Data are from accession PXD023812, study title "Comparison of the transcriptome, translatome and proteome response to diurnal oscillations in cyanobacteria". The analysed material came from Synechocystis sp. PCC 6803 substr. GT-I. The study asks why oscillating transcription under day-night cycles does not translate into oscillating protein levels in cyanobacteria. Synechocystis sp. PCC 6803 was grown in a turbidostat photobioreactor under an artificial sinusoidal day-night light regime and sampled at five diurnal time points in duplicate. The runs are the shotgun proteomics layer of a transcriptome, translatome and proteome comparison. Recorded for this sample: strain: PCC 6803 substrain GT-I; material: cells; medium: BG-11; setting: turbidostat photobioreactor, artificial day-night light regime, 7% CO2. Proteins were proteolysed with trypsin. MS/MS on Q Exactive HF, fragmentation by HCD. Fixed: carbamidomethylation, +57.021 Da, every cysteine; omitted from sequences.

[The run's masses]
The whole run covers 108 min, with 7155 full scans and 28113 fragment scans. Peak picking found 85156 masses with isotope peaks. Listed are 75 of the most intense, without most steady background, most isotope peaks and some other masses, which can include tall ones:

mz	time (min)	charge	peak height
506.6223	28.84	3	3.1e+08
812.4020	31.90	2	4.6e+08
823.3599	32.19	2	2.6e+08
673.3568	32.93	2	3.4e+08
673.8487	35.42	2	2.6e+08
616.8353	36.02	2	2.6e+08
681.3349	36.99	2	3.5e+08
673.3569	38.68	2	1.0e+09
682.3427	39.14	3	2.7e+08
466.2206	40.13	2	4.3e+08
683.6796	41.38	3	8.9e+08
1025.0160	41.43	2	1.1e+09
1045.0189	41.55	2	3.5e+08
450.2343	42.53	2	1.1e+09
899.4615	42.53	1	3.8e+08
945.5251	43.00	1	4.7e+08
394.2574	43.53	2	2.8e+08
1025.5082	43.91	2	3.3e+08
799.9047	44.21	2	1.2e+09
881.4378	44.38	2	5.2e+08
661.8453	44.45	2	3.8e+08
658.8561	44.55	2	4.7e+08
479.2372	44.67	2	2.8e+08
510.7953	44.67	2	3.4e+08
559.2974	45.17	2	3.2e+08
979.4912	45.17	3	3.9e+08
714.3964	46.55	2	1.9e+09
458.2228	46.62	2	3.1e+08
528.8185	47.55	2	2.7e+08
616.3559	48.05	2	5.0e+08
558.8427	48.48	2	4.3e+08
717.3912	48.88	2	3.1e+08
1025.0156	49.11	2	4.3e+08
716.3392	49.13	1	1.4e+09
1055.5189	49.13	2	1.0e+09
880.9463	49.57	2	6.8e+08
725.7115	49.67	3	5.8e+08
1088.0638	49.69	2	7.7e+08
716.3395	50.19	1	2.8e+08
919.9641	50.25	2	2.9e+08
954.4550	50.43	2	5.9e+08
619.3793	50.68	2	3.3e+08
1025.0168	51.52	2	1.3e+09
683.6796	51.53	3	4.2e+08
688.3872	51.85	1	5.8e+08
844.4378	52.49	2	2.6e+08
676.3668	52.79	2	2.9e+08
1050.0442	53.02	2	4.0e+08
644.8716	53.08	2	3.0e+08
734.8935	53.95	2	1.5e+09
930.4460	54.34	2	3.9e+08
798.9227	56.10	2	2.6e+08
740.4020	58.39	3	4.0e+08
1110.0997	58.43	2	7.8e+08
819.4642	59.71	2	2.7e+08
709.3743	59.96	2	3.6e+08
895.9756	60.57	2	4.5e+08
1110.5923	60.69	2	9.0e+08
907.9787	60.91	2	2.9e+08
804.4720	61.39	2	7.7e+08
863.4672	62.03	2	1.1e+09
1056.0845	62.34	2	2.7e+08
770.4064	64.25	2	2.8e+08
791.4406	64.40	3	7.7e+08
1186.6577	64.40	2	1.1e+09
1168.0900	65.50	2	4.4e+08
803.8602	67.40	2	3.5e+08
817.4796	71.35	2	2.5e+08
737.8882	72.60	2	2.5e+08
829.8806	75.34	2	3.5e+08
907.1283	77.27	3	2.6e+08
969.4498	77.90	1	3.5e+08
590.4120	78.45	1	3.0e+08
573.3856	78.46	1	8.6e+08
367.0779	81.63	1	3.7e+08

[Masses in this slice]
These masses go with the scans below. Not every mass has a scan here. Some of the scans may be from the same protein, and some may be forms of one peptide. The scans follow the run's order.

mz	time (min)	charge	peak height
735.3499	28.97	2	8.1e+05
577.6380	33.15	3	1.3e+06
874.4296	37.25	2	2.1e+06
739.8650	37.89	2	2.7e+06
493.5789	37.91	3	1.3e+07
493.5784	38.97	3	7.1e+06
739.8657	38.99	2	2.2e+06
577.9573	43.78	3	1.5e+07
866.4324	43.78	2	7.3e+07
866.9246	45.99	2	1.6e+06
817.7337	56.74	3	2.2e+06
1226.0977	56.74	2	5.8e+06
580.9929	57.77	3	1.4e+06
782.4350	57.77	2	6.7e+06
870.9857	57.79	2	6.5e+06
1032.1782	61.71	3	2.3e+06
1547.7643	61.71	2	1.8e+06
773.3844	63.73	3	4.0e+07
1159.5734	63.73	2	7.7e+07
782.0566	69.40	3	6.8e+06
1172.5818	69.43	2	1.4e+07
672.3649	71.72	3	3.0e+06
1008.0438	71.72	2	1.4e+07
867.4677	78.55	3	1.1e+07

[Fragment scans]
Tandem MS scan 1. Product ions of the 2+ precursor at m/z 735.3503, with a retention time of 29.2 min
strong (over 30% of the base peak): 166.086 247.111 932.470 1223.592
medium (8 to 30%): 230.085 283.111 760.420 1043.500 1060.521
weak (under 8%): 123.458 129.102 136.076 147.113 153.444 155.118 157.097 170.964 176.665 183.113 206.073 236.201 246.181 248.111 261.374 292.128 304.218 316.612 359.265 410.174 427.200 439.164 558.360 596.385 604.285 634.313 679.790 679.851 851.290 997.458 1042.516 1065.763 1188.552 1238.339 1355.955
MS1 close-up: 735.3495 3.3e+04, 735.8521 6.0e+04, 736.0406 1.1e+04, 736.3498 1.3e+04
Putative peptide: VM[+15.9949]YQGDSDAQLVK 99%
From: Uncharacterized SufE-like protein slr1419 (slr1419, P74523)
Peaks accounted for: 129.10: y1-H2O, 136.08: imm Y, 147.11: y1, 183.11: b2-CH4SO, 246.18: y2, 247.11: b2, 292.13: internal YQ, 359.27: y3, 410.17: b3, 439.16: internal M[+15.9949]YQ, 558.36: y5, 760.42: y7, 932.47: y9, 1042.52: y10-H2O, 1043.50: y10-NH3, 1060.52: y10, 1223.59: y11

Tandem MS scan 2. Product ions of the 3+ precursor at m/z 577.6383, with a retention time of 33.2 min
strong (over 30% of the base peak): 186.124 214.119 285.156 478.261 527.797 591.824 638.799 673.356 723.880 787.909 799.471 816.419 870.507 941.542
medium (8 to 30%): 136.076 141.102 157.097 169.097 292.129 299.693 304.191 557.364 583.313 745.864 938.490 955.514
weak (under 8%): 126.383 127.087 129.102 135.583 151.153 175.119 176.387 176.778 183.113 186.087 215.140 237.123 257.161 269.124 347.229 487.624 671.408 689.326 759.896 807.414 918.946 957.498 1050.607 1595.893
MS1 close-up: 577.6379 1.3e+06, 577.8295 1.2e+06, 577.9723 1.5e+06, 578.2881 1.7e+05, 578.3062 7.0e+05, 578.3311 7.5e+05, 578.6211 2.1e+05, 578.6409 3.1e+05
Putative peptide: VGGATYQVPMEVRPAR 99%
From: Small ribosomal subunit protein uS7 (rpsG, P74229)
Peaks accounted for: 129.10: a2, 136.08: imm Y, 141.10: internal PA-CO, 157.10: b2, 169.10: internal PA, 175.12: y1, 186.09: internal GGA, 186.12: a3, 214.12: b3, 257.16: a4, 285.16: b4, 292.13: internal YQ, 299.69: y5++, 478.26: y8++, 527.80: y9++, 583.31: y10-NH3++, 591.82: y10++, 673.36: y11++, 723.88: y12++, 787.91: y14++, 807.41: y15-H2O++, 816.42: y15++, 938.49: y8-NH3, 955.51: y8

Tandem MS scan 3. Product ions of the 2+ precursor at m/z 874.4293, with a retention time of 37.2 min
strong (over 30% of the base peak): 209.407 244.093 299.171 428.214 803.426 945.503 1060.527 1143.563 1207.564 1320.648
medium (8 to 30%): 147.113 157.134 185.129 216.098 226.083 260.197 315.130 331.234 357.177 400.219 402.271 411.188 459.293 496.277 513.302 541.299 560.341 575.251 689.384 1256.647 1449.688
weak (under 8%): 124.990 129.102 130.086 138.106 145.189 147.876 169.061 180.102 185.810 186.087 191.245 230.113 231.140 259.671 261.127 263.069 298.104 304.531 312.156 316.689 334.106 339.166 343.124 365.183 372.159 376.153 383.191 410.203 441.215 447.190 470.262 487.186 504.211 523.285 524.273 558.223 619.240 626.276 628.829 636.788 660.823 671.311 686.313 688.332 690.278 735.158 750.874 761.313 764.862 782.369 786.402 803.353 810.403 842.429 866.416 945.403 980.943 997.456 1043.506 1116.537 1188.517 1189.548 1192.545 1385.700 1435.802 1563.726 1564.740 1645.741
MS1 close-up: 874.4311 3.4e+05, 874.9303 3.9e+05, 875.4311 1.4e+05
Putative peptide: LANEIM[+15.9949]DAANETGAAIK 99%
From: Small ribosomal subunit protein uS7 (rpsG, P74229)
Peaks accounted for: 129.10: y1-H2O, 130.09: y1-NH3, 147.11: y1, 157.13: a2, 185.13: b2, 186.09: internal AN, 216.10: internal NE-CO, 226.08: internal NE-H2O, 230.11: internal TGA, 244.09: internal NE, 260.20: y2, 261.13: internal IM[+15.9949], 263.07: internal M[+15.9949]D, 299.17: b3, 315.13: internal ANE, 331.23: y3, 334.11: internal M[+15.9949]DA, 339.17: internal NEI-H2O, 357.18: internal NEI, 376.15: internal IM[+15.9949]D, 400.22: a4, 402.27: y4, 410.20: b4-H2O, 411.19: b4-NH3, 428.21: b4, 447.19: internal IM[+15.9949]DA, 459.29: y5, 504.21: internal NEIM[+15.9949], 513.30: a5, 523.29: b5-H2O, 524.27: b5-NH3, 541.30: b5, 560.34: y6, 628.83: y13-CH4SO++, 660.82: y13++, 671.31: b6-NH3, 688.33: b6, 689.38: y7, 782.37: y15++, 786.40: y8-NH3, 803.35: b7, 803.43: y8, 810.40: b8-CH4SO, 842.43: prec-CH4SO++, 945.50: y10, 1043.51: y11-NH3, 1060.53: y11, 1143.56: y12-CH4SO, 1188.52: b11, 1189.55: y12-H2O, 1207.56: y12, 1256.65: y13-CH4SO, 1320.65: y13, 1385.70: y14-CH4SO, 1449.69: y14, 1563.73: y15, 1564.74: y15 isotope

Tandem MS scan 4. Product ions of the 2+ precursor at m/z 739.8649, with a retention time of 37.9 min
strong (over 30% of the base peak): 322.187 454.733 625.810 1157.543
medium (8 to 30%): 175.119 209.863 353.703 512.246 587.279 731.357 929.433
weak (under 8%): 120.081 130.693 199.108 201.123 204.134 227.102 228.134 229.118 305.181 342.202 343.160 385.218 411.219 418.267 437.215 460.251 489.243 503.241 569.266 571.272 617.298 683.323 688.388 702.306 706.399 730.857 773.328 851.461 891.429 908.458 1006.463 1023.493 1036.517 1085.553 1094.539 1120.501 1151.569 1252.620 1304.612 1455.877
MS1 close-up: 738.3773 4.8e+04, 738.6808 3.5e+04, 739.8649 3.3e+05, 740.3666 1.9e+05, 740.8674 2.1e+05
Putative peptide: IDLNN[+0.9840]SDIRDFR 98%
From: Photosystem II extrinsic protein U (psbU, Q55332)
Peaks accounted for: 120.08: imm F, 175.12: y1, 201.12: a2, 228.13: internal LN, 229.12: b2, 322.19: y2, 342.20: b3, 343.16: internal DLN, 385.22: internal DIR, 411.22: y6++, 437.22: y3, 454.73: y7++, 503.24: y8-H2O++, 512.25: y8++, 569.27: y9++, 571.27: b5, 617.30: y10-NH3++, 625.81: y10++, 683.32: y11++, 688.39: y5-H2O, 706.40: y5, 730.86: prec-H2O++, 731.36: prec-NH3++, 773.33: b7, 891.43: y7-NH3, 908.46: y7, 1006.46: y8-NH3, 1023.49: y8, 1120.50: y9-NH3, 1157.54: b10, 1304.61: b11

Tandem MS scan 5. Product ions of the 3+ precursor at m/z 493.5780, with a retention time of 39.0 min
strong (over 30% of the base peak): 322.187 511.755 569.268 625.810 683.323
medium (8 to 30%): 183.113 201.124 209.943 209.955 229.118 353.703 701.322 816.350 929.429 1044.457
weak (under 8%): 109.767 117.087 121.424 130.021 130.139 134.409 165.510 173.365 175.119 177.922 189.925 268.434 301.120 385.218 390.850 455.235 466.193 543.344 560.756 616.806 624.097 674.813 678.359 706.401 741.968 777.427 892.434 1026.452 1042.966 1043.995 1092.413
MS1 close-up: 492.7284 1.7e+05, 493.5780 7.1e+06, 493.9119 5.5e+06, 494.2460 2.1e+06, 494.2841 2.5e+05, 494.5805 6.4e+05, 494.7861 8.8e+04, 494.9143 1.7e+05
Same neutral mass as scan 4, at another charge. A modification may sit on another residue here, which would move the fragments between the two sites. The peaks in common include scan 4's b2, y1, y2, y5, y9++, y10++ and y11++.
Putative peptide: IDLN[+0.9840]NSDIRDFR 98%
From: Photosystem II extrinsic protein U (psbU, Q55332)
Peaks accounted for: 175.12: y1, 201.12: a2, 229.12: b2, 322.19: y2, 353.70: y5++, 385.22: internal DIR, 511.76: y8++, 560.76: y9-NH3++, 569.27: y9++, 616.81: y10-H2O++, 625.81: y10++, 674.81: y11-NH3++, 683.32: y11++, 706.40: y5

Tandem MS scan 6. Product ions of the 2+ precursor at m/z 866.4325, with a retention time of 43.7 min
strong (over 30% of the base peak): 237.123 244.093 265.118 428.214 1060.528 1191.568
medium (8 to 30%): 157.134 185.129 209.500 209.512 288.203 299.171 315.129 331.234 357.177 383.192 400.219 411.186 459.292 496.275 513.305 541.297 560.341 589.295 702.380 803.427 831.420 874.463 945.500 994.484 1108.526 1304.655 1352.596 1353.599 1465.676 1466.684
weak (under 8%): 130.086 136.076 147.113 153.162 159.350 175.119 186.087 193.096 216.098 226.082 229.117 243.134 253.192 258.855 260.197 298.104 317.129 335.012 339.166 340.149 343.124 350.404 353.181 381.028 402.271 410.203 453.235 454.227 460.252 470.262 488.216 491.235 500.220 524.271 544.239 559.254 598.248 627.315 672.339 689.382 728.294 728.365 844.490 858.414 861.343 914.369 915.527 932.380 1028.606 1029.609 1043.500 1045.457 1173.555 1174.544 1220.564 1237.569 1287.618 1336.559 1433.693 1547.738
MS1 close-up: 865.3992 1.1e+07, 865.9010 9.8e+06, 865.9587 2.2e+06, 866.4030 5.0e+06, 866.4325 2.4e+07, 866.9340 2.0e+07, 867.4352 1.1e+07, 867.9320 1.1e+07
Compared with scan 3, the neutral mass is about 15.99 Da lighter. Recurring here: that scan's y3, y4, y5, y6, y7, y8, y10 and y11. Shifted by that mass: that scan's b6 to 672.34, y12 to 1191.57, y13 to 1304.66, y14 to 1433.69, y15 to 1547.74.
Putative peptide: LANEIMDAANETGAAIK 99%
From: Small ribosomal subunit protein uS7 (rpsG, P74229)
Peaks accounted for: 130.09: y1-NH3, 147.11: y1, 157.13: a2, 185.13: b2, 186.09: internal AN, 216.10: internal NE-CO, 226.08: internal NE-H2O, 243.13: internal EI, 244.09: internal NE, 260.20: y2, 299.17: b3, 315.13: internal ANE, 331.23: y3, 339.17: internal NEI-H2O, 357.18: internal NEI, 400.22: a4, 402.27: y4, 410.20: b4-H2O, 411.19: b4-NH3, 428.21: b4, 459.29: y5, 488.22: internal NEIM, 513.31: a5, 524.27: b5-NH3, 541.30: b5, 560.34: y6, 672.34: b6, 689.38: y7, 803.43: y8, 874.46: y9, 945.50: y10, 1060.53: y11, 1173.56: y12-H2O, 1174.54: y12-NH3, 1191.57: y12, 1287.62: y13-NH3, 1304.66: y13, 1433.69: y14, 1547.74: y15
Looks chimeric with: TYIDENYEIEGDLR [z=2] - 175.12: y1, 265.12: b2, 288.20: y2, 460.25: y4, 589.30: y5, 702.38: y6, 831.42: y7, 994.48: y8, 1108.53: y9, 1237.57: y10, 1352.60: y11, 1465.68: y12

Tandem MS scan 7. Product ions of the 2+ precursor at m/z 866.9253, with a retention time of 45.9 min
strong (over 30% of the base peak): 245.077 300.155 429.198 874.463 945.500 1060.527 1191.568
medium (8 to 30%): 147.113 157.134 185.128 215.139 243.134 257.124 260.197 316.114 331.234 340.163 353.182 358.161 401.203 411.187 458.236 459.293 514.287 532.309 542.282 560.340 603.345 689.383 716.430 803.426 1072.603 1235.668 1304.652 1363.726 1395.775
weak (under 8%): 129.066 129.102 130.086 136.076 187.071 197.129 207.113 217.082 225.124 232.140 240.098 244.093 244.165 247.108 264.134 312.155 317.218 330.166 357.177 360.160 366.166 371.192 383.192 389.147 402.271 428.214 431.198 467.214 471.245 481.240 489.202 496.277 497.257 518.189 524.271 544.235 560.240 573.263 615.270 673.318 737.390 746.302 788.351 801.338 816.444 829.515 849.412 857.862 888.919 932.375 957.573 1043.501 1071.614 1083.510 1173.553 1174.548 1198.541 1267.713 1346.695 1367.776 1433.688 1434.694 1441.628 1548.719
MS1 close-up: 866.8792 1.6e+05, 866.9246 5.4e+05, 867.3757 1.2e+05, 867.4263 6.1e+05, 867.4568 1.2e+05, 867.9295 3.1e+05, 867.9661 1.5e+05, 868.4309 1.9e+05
Relative to scan 6, the neutral mass is about 0.99 Da heavier. Shared peaks include that scan's y7, y8, y9, y10, y11, y12, y13 and y14. Moved by the same mass: scan 6's b3 to 300.16, b4 to 429.20, b5 to 542.28, b6 to 673.32, y15 to 1548.72.
Putative peptide: LAN[+0.9840]EIMDAANETGAAIK 99%
From: Small ribosomal subunit protein uS7 (rpsG, P74229)
Peaks accounted for: 129.07: internal GA, 129.10: y1-H2O, 130.09: y1-NH3, 147.11: y1, 157.13: a2, 185.13: b2, 187.07: internal AN[+0.9840], 215.14: internal EI-CO, 217.08: internal N[+0.9840]E-CO, 225.12: internal EI-H2O, 243.13: internal EI, 244.09: internal NE, 245.08: internal N[+0.9840]E, 257.12: internal AAN, 260.20: y2, 300.16: b3, 316.11: internal AN[+0.9840]E, 331.23: y3, 358.16: internal N[+0.9840]EI, 360.16: internal IMD, 389.15: internal MDAA, 401.20: a4, 402.27: y4, 411.19: b4-H2O, 429.20: b4, 431.20: internal IMDA, 459.29: y5, 489.20: internal N[+0.9840]EIM, 514.29: a5, 524.27: b5-H2O, 542.28: b5, 560.34: y6, 673.32: b6, 689.38: y7, 788.35: b7, 803.43: y8, 874.46: y9, 945.50: y10, 1043.50: y11-NH3, 1060.53: y11, 1173.55: y12-H2O, 1174.55: y12-NH3, 1191.57: y12, 1304.65: y13, 1433.69: y14, 1434.69: y14 isotope, 1548.72: y15

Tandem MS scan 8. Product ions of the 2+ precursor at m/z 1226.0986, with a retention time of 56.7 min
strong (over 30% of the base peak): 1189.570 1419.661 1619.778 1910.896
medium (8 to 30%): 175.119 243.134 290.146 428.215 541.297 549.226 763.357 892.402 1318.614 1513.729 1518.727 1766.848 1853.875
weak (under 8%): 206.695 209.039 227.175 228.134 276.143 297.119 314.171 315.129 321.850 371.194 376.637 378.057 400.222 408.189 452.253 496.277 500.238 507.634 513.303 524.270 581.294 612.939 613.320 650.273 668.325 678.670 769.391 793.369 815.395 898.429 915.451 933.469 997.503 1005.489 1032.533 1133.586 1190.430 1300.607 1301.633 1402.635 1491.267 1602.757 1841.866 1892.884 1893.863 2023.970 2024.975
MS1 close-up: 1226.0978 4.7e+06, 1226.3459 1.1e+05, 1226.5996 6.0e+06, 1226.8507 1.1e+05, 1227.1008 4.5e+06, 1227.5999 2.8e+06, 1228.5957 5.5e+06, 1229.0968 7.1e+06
Putative peptide: LEANLGSFTVTEPSIELTSGDDR 99%
From: Photosystem II extrinsic protein U (psbU, Q55332)
Peaks accounted for: 175.12: y1, 228.13: internal NL, 243.13: b2, 290.15: y2, 297.12: internal EAN-H2O, 314.17: b3, 315.13: internal EAN, 400.22: a4, 428.22: b4, 513.30: a5, 524.27: b5-NH3, 541.30: b5, 549.23: y5, 581.29: b6-NH3, 650.27: y6, 668.33: b7-NH3, 763.36: y7, 815.40: b8-NH3, 892.40: y8, 915.45: b9-H2O, 933.47: b9, 1005.49: y9, 1032.53: b10, 1133.59: b11, 1189.57: y11, 1300.61: y12-H2O, 1318.61: y12, 1402.64: y13-NH3, 1419.66: y13, 1518.73: y14, 1602.76: y15-NH3, 1619.78: y15, 1766.85: y16, 1853.88: y17, 1892.88: y18-H2O, 1893.86: y18-NH3, 1910.90: y18, 2023.97: y19, 2024.98: y19 isotope

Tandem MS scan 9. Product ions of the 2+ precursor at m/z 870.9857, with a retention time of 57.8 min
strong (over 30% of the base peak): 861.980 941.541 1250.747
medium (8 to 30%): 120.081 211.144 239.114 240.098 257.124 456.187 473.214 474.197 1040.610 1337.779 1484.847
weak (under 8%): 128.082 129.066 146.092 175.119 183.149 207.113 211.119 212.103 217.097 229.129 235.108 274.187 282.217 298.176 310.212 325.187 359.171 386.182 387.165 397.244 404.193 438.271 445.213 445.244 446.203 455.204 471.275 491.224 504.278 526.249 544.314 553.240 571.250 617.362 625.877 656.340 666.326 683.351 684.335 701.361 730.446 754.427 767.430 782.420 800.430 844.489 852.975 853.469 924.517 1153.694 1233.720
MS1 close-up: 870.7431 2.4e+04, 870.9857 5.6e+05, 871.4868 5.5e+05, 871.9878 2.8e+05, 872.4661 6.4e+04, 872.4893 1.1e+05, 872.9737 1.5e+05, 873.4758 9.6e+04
Putative peptide: QQFSPLVPNIITEVR 99%
From: Slr0670 protein (slr0670, P72937)
Peaks accounted for: 120.08: imm F, 175.12: y1, 183.15: internal PL-CO, 207.11: internal FS-CO, 211.14: internal PL, 212.10: internal PN, 217.10: internal FS-H2O, 229.13: a2, 235.11: internal FS, 239.11: b2-H2O, 240.10: b2-NH3, 257.12: b2, 274.19: y2, 298.18: internal SPL, 310.21: internal PLV, 325.19: internal PNI, 386.18: b3-H2O, 387.17: b3-NH3, 397.24: internal SPLV, 404.19: b3, 438.27: internal PNII, 445.24: internal FSPL, 471.28: y8++, 473.21: b4-H2O, 474.20: b4-NH3, 491.22: b4, 504.28: y4, 571.25: b5-NH3, 617.36: y5, 625.88: y11++, 683.35: b6-H2O, 684.34: b6-NH3, 701.36: b6, 730.45: y6, 782.42: b7-H2O, 800.43: b7, 844.49: y7, 861.98: prec-H2O++, 924.52: y8-NH3, 941.54: y8, 1040.61: y9, 1153.69: y10, 1233.72: y11-NH3, 1250.75: y11, 1337.78: y12, 1484.85: y13

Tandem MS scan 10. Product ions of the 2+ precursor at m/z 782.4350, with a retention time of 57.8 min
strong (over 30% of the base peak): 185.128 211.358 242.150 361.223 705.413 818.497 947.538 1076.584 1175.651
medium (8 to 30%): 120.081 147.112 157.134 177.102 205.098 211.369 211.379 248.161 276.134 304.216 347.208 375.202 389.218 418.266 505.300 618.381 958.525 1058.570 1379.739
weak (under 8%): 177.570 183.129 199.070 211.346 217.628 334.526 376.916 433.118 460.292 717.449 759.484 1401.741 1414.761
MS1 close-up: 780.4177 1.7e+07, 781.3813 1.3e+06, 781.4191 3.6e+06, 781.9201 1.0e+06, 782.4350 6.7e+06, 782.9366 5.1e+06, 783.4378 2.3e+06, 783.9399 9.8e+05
Putative peptide: LAGFVEELSLSGITK 99%
From: Slr0670 protein (slr0670, P72937)
Peaks accounted for: 120.08: imm F, 147.11: y1, 157.13: a2, 177.10: internal GF-CO, 185.13: b2, 205.10: internal GF, 242.15: b3, 248.16: y2, 276.13: internal AGF, 361.22: a4, 375.20: internal AGFV, 389.22: b4, 418.27: y4, 505.30: y5, 618.38: y6, 705.41: y7, 818.50: y8, 947.54: y9, 1058.57: y10-H2O, 1076.58: y10, 1175.65: y11, 1379.74: y13

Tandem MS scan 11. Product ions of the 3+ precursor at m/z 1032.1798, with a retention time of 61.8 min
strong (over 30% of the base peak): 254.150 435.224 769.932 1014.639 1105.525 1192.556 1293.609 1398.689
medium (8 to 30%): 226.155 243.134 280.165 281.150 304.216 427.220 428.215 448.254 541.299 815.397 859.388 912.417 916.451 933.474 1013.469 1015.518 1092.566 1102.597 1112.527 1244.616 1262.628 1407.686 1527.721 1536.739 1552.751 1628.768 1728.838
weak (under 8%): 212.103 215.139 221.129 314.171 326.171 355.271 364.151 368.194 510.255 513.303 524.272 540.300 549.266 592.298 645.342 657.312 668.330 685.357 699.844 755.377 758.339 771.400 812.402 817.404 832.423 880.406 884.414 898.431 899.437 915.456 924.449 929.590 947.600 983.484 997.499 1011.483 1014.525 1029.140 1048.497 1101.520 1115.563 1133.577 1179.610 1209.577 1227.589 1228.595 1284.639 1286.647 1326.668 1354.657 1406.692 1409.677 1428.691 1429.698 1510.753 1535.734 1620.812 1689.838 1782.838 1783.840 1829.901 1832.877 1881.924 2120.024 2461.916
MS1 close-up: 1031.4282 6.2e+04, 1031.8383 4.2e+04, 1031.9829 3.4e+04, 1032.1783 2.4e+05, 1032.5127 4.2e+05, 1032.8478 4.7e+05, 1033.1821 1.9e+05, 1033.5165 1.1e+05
Against scan 8, the neutral mass is about 643.33 Da heavier. Recurring here: that scan's b2, b3, b4, b5, b9 and b11. Shifted by that mass: scan 8's y5 to 1192.56 (y11 here), y6 to 1293.61 (y12 here), y7 to 1406.69 (y13 here), y8 to 1535.73 (y14 here), y11 to 1832.88 (y17 here).
Putative peptide: LEANLGSFTVTEPSIELTSGDDRINPGVY 99%
From: Photosystem II extrinsic protein U (psbU, Q55332)
Peaks accounted for: 212.10: internal NP, 215.14: a2, 243.13: b2, 254.15: internal PGV, 281.15: y2, 314.17: b3, 368.19: internal NPGV, 427.22: internal VTEP, 428.22: b4, 435.22: y4, 513.30: a5, 524.27: b5-NH3, 540.30: internal PSIEL, 541.30: b5, 549.27: y5, 668.33: b7-NH3, 685.36: b7, 815.40: b8-NH3, 832.42: b8, 915.46: b9-H2O, 916.45: b9-NH3, 933.47: b9, 1014.53: b10-H2O, 1015.52: b10-NH3, 1048.50: y9, 1105.53: y10, 1115.56: b11-H2O, 1133.58: b11, 1192.56: y11, 1244.62: b12-H2O, 1262.63: b12, 1293.61: y12, 1398.69: b27-H2O++, 1406.69: y13, 1407.69: b27++, 1428.69: b14-H2O, 1429.70: b14-NH3, 1535.73: y14, 1832.88: y17

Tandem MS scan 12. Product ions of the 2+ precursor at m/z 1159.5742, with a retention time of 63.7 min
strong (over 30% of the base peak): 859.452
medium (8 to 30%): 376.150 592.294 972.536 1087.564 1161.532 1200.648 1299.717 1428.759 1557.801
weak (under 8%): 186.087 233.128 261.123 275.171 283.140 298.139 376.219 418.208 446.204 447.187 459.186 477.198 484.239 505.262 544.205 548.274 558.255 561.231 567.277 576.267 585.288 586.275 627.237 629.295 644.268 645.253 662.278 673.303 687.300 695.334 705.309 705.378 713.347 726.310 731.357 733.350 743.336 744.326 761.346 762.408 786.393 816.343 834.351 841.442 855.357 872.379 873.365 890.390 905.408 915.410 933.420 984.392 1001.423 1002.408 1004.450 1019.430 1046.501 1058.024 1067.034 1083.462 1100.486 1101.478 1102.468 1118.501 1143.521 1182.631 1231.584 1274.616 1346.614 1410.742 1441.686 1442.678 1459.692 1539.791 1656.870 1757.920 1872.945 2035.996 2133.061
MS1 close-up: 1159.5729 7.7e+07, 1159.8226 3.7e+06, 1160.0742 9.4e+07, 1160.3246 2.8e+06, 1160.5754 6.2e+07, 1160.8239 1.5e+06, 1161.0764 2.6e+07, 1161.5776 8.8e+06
Putative peptide: NAPYDTVEEVLDIPGLSETQK 99%
From: Photosystem II extrinsic protein U (psbU, Q55332)
Peaks accounted for: 186.09: b2, 233.13: internal PY-CO, 261.12: internal PY, 275.17: y2, 283.14: b3, 376.15: internal PYD, 376.22: y3, 418.21: a4, 446.20: b4, 447.19: internal APYD, 477.20: internal PYDT, 484.24: internal PGLSE, 505.26: y4, 544.21: b5-NH3, 561.23: b5, 576.27: internal PYDTV, 585.29: internal PGLSET, 592.29: y5, 644.27: b6-H2O, 645.25: b6-NH3, 662.28: b6, 705.31: internal PYDTVE, 705.38: y6, 733.35: a7, 743.34: b7-H2O, 744.33: b7-NH3, 761.35: b7, 841.44: y8-H2O, 859.45: y8, 872.38: b8-H2O, 873.37: b8-NH3, 890.39: b8, 972.54: y9, 1001.42: b9-H2O, 1002.41: b9-NH3, 1019.43: b9, 1058.02: y19-H2O++, 1067.03: y19++, 1087.56: y10, 1100.49: b10-H2O, 1101.48: b10-NH3, 1118.50: b10, 1182.63: y11-H2O, 1200.65: y11, 1231.58: b11, 1299.72: y12, 1346.61: b12, 1410.74: y13-H2O, 1428.76: y13, 1441.69: b13-H2O, 1442.68: b13-NH3, 1459.69: b13, 1539.79: y14-H2O, 1557.80: y14, 1656.87: y15, 1757.92: y16, 1872.95: y17, 2036.00: y18, 2133.06: y19

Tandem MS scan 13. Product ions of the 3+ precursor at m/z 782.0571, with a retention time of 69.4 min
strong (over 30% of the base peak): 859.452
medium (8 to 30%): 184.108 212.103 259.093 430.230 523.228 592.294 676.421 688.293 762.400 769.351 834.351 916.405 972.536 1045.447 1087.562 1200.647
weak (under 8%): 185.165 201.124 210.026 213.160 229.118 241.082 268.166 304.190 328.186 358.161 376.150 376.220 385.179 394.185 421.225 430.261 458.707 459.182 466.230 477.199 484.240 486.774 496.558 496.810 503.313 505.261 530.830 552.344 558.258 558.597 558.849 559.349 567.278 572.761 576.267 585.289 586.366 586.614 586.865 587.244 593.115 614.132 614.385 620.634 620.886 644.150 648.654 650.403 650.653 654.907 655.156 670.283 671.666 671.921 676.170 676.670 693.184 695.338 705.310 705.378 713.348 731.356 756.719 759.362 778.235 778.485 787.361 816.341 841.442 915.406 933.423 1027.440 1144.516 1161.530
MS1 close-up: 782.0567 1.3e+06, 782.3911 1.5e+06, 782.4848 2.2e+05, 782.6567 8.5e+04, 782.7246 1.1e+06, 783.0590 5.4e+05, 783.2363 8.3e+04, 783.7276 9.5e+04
Compared with scan 12, the neutral mass is about 26.02 Da heavier. Shared peaks include that scan's y3, y4, y5, y6, y8, y9, y10 and y11. Moved by the same mass: scan 12's b2 to 212.10, b5 to 587.24, b6 to 688.29, b7 to 787.36, b8 to 916.41.
Putative peptide: [+26.0157]-NAPYDTVEEVLDIPGLSETQK 85%
From: Photosystem II extrinsic protein U (psbU, Q55332)
Peaks accounted for: 184.11: a2, 185.17: internal VL-CO, 201.12: internal TV, 212.10: b2, 213.16: internal VL, 229.12: internal VE, 241.08: internal EE-H2O, 259.09: internal EE, 268.17: internal IPG, 328.19: internal VLD, 358.16: internal VEE, 376.15: internal PYD, 376.22: y3, 421.23: y8-H2O++, 430.23: y8++, 477.20: internal PYDT, 484.24: internal PGLSE, 486.77: y9++, 505.26: y4, 576.27: internal PYDTV, 585.29: internal PGLSET, 587.24: b5, 592.29: y5, 670.28: b6-H2O, 688.29: b6, 705.31: internal PYDTVE, 705.38: y6, 759.36: a7, 762.40: y7, 769.35: b7-H2O, 787.36: b7, 841.44: y8-H2O, 859.45: y8, 916.41: b8, 972.54: y9, 1027.44: b9-H2O, 1045.45: b9, 1087.56: y10, 1144.52: b10, 1200.65: y11

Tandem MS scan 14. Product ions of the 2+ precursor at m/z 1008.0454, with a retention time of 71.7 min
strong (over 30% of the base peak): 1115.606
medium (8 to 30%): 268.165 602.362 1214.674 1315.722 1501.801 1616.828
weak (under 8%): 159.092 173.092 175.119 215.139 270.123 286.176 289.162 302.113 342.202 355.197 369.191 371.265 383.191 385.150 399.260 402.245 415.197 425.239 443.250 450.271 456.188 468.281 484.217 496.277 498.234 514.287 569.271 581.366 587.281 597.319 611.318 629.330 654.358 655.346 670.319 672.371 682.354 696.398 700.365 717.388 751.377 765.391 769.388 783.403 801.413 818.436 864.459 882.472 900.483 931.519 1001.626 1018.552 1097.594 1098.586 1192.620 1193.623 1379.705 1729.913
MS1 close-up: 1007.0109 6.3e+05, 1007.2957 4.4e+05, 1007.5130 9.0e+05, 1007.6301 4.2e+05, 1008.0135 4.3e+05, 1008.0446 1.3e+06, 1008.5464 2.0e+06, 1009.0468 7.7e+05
Putative peptide: ATLLDWTVPSLTDSILNR 99%
From: Slr0670 protein (slr0670, P72937)
Peaks accounted for: 159.09: imm W, 173.09: b2, 175.12: y1, 215.14: internal TL, 268.17: b3-H2O, 286.18: b3, 289.16: y2, 302.11: internal DW, 342.20: internal LLD, 371.27: a4, 399.26: b4, 402.25: y3, 415.20: internal LDW, 443.25: internal TLLD, 496.28: b5-H2O, 514.29: b5, 602.36: y5, 672.37: a6, 682.35: b6-H2O, 700.37: b6, 717.39: y6, 783.40: b7-H2O, 801.41: b7, 818.44: y7, 882.47: b8-H2O, 900.48: b8, 931.52: y8, 1018.55: y9, 1097.59: y10-H2O, 1098.59: y10-NH3, 1115.61: y10, 1214.67: y11, 1315.72: y12, 1501.80: y13, 1616.83: y14, 1729.91: y15

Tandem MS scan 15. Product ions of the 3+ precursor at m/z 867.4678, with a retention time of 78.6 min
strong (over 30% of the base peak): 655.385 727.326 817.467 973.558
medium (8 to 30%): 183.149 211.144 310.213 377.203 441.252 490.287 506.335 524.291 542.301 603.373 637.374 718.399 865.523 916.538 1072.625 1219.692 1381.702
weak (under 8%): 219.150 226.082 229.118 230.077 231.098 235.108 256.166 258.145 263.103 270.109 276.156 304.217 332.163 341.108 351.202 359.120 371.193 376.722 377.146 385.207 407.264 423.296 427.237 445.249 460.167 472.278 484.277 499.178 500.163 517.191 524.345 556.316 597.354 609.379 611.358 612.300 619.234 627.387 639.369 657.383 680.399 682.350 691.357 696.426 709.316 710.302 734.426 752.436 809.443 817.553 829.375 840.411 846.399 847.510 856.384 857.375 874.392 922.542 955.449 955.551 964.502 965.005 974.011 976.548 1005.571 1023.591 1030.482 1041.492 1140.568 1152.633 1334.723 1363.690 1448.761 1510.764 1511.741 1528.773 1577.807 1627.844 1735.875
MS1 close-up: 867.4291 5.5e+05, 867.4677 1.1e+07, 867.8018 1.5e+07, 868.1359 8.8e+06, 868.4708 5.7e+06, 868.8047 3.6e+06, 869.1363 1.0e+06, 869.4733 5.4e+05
Putative peptide: unknown

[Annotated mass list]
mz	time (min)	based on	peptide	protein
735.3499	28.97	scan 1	VM[+15.9949]YQGDSDAQLVK	slr1419
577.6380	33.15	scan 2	VGGATYQVPMEVRPAR	rpsG
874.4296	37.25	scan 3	LANEIM[+15.9949]DAANETGAAIK	rpsG
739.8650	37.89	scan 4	IDLNN[+0.9840]SDIRDFR	psbU
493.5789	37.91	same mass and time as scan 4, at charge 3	IDLNN[+0.9840]SDIRDFR	psbU
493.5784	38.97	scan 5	IDLN[+0.9840]NSDIRDFR	psbU
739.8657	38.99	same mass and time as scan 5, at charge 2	IDLN[+0.9840]NSDIRDFR	psbU
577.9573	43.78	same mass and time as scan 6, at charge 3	LANEIMDAANETGAAIK	rpsG
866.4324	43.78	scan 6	LANEIMDAANETGAAIK	rpsG
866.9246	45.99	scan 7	LAN[+0.9840]EIMDAANETGAAIK	rpsG
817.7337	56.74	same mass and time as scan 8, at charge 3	LEANLGSFTVTEPSIELTSGDDR	psbU
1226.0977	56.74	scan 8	LEANLGSFTVTEPSIELTSGDDR	psbU
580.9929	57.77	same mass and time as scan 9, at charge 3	QQFSPLVPNIITEVR	Slr0670 protein (P72937)
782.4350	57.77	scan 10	LAGFVEELSLSGITK	Slr0670 protein (P72937)
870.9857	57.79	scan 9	QQFSPLVPNIITEVR	Slr0670 protein (P72937)
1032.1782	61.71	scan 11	LEANLGSFTVTEPSIELTSGDDRINPGVY	psbU
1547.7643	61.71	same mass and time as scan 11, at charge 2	LEANLGSFTVTEPSIELTSGDDRINPGVY	psbU
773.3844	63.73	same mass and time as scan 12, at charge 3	NAPYDTVEEVLDIPGLSETQK	psbU
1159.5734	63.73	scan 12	NAPYDTVEEVLDIPGLSETQK	psbU
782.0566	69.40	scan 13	[+26.0157]-NAPYDTVEEVLDIPGLSETQK	psbU
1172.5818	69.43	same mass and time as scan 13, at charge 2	[+26.0157]-NAPYDTVEEVLDIPGLSETQK	psbU
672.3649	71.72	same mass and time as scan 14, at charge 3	ATLLDWTVPSLTDSILNR	Slr0670 protein (P72937)
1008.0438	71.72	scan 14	ATLLDWTVPSLTDSILNR	Slr0670 protein (P72937)
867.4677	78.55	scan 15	unknown	-

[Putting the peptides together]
- Scans 2, 3, 6 and 7: 2 peptides of Small ribosomal subunit protein uS7 (rpsG, P74229). These scans cover residues 80-95 and 120-136 of its 156 residues.
- Scans 4, 5, 8, 11, 12 and 13: 4 peptides of Photosystem II extrinsic protein U (psbU, Q55332). These scans cover residues 53-64, 80-100 and 103-131 of its 131 residues.
- Scans 9, 10 and 14: 3 peptides of Slr0670 protein (slr0670, P72937). These scans cover residues 18-32, 221-235 and 262-279 of its 291 residues.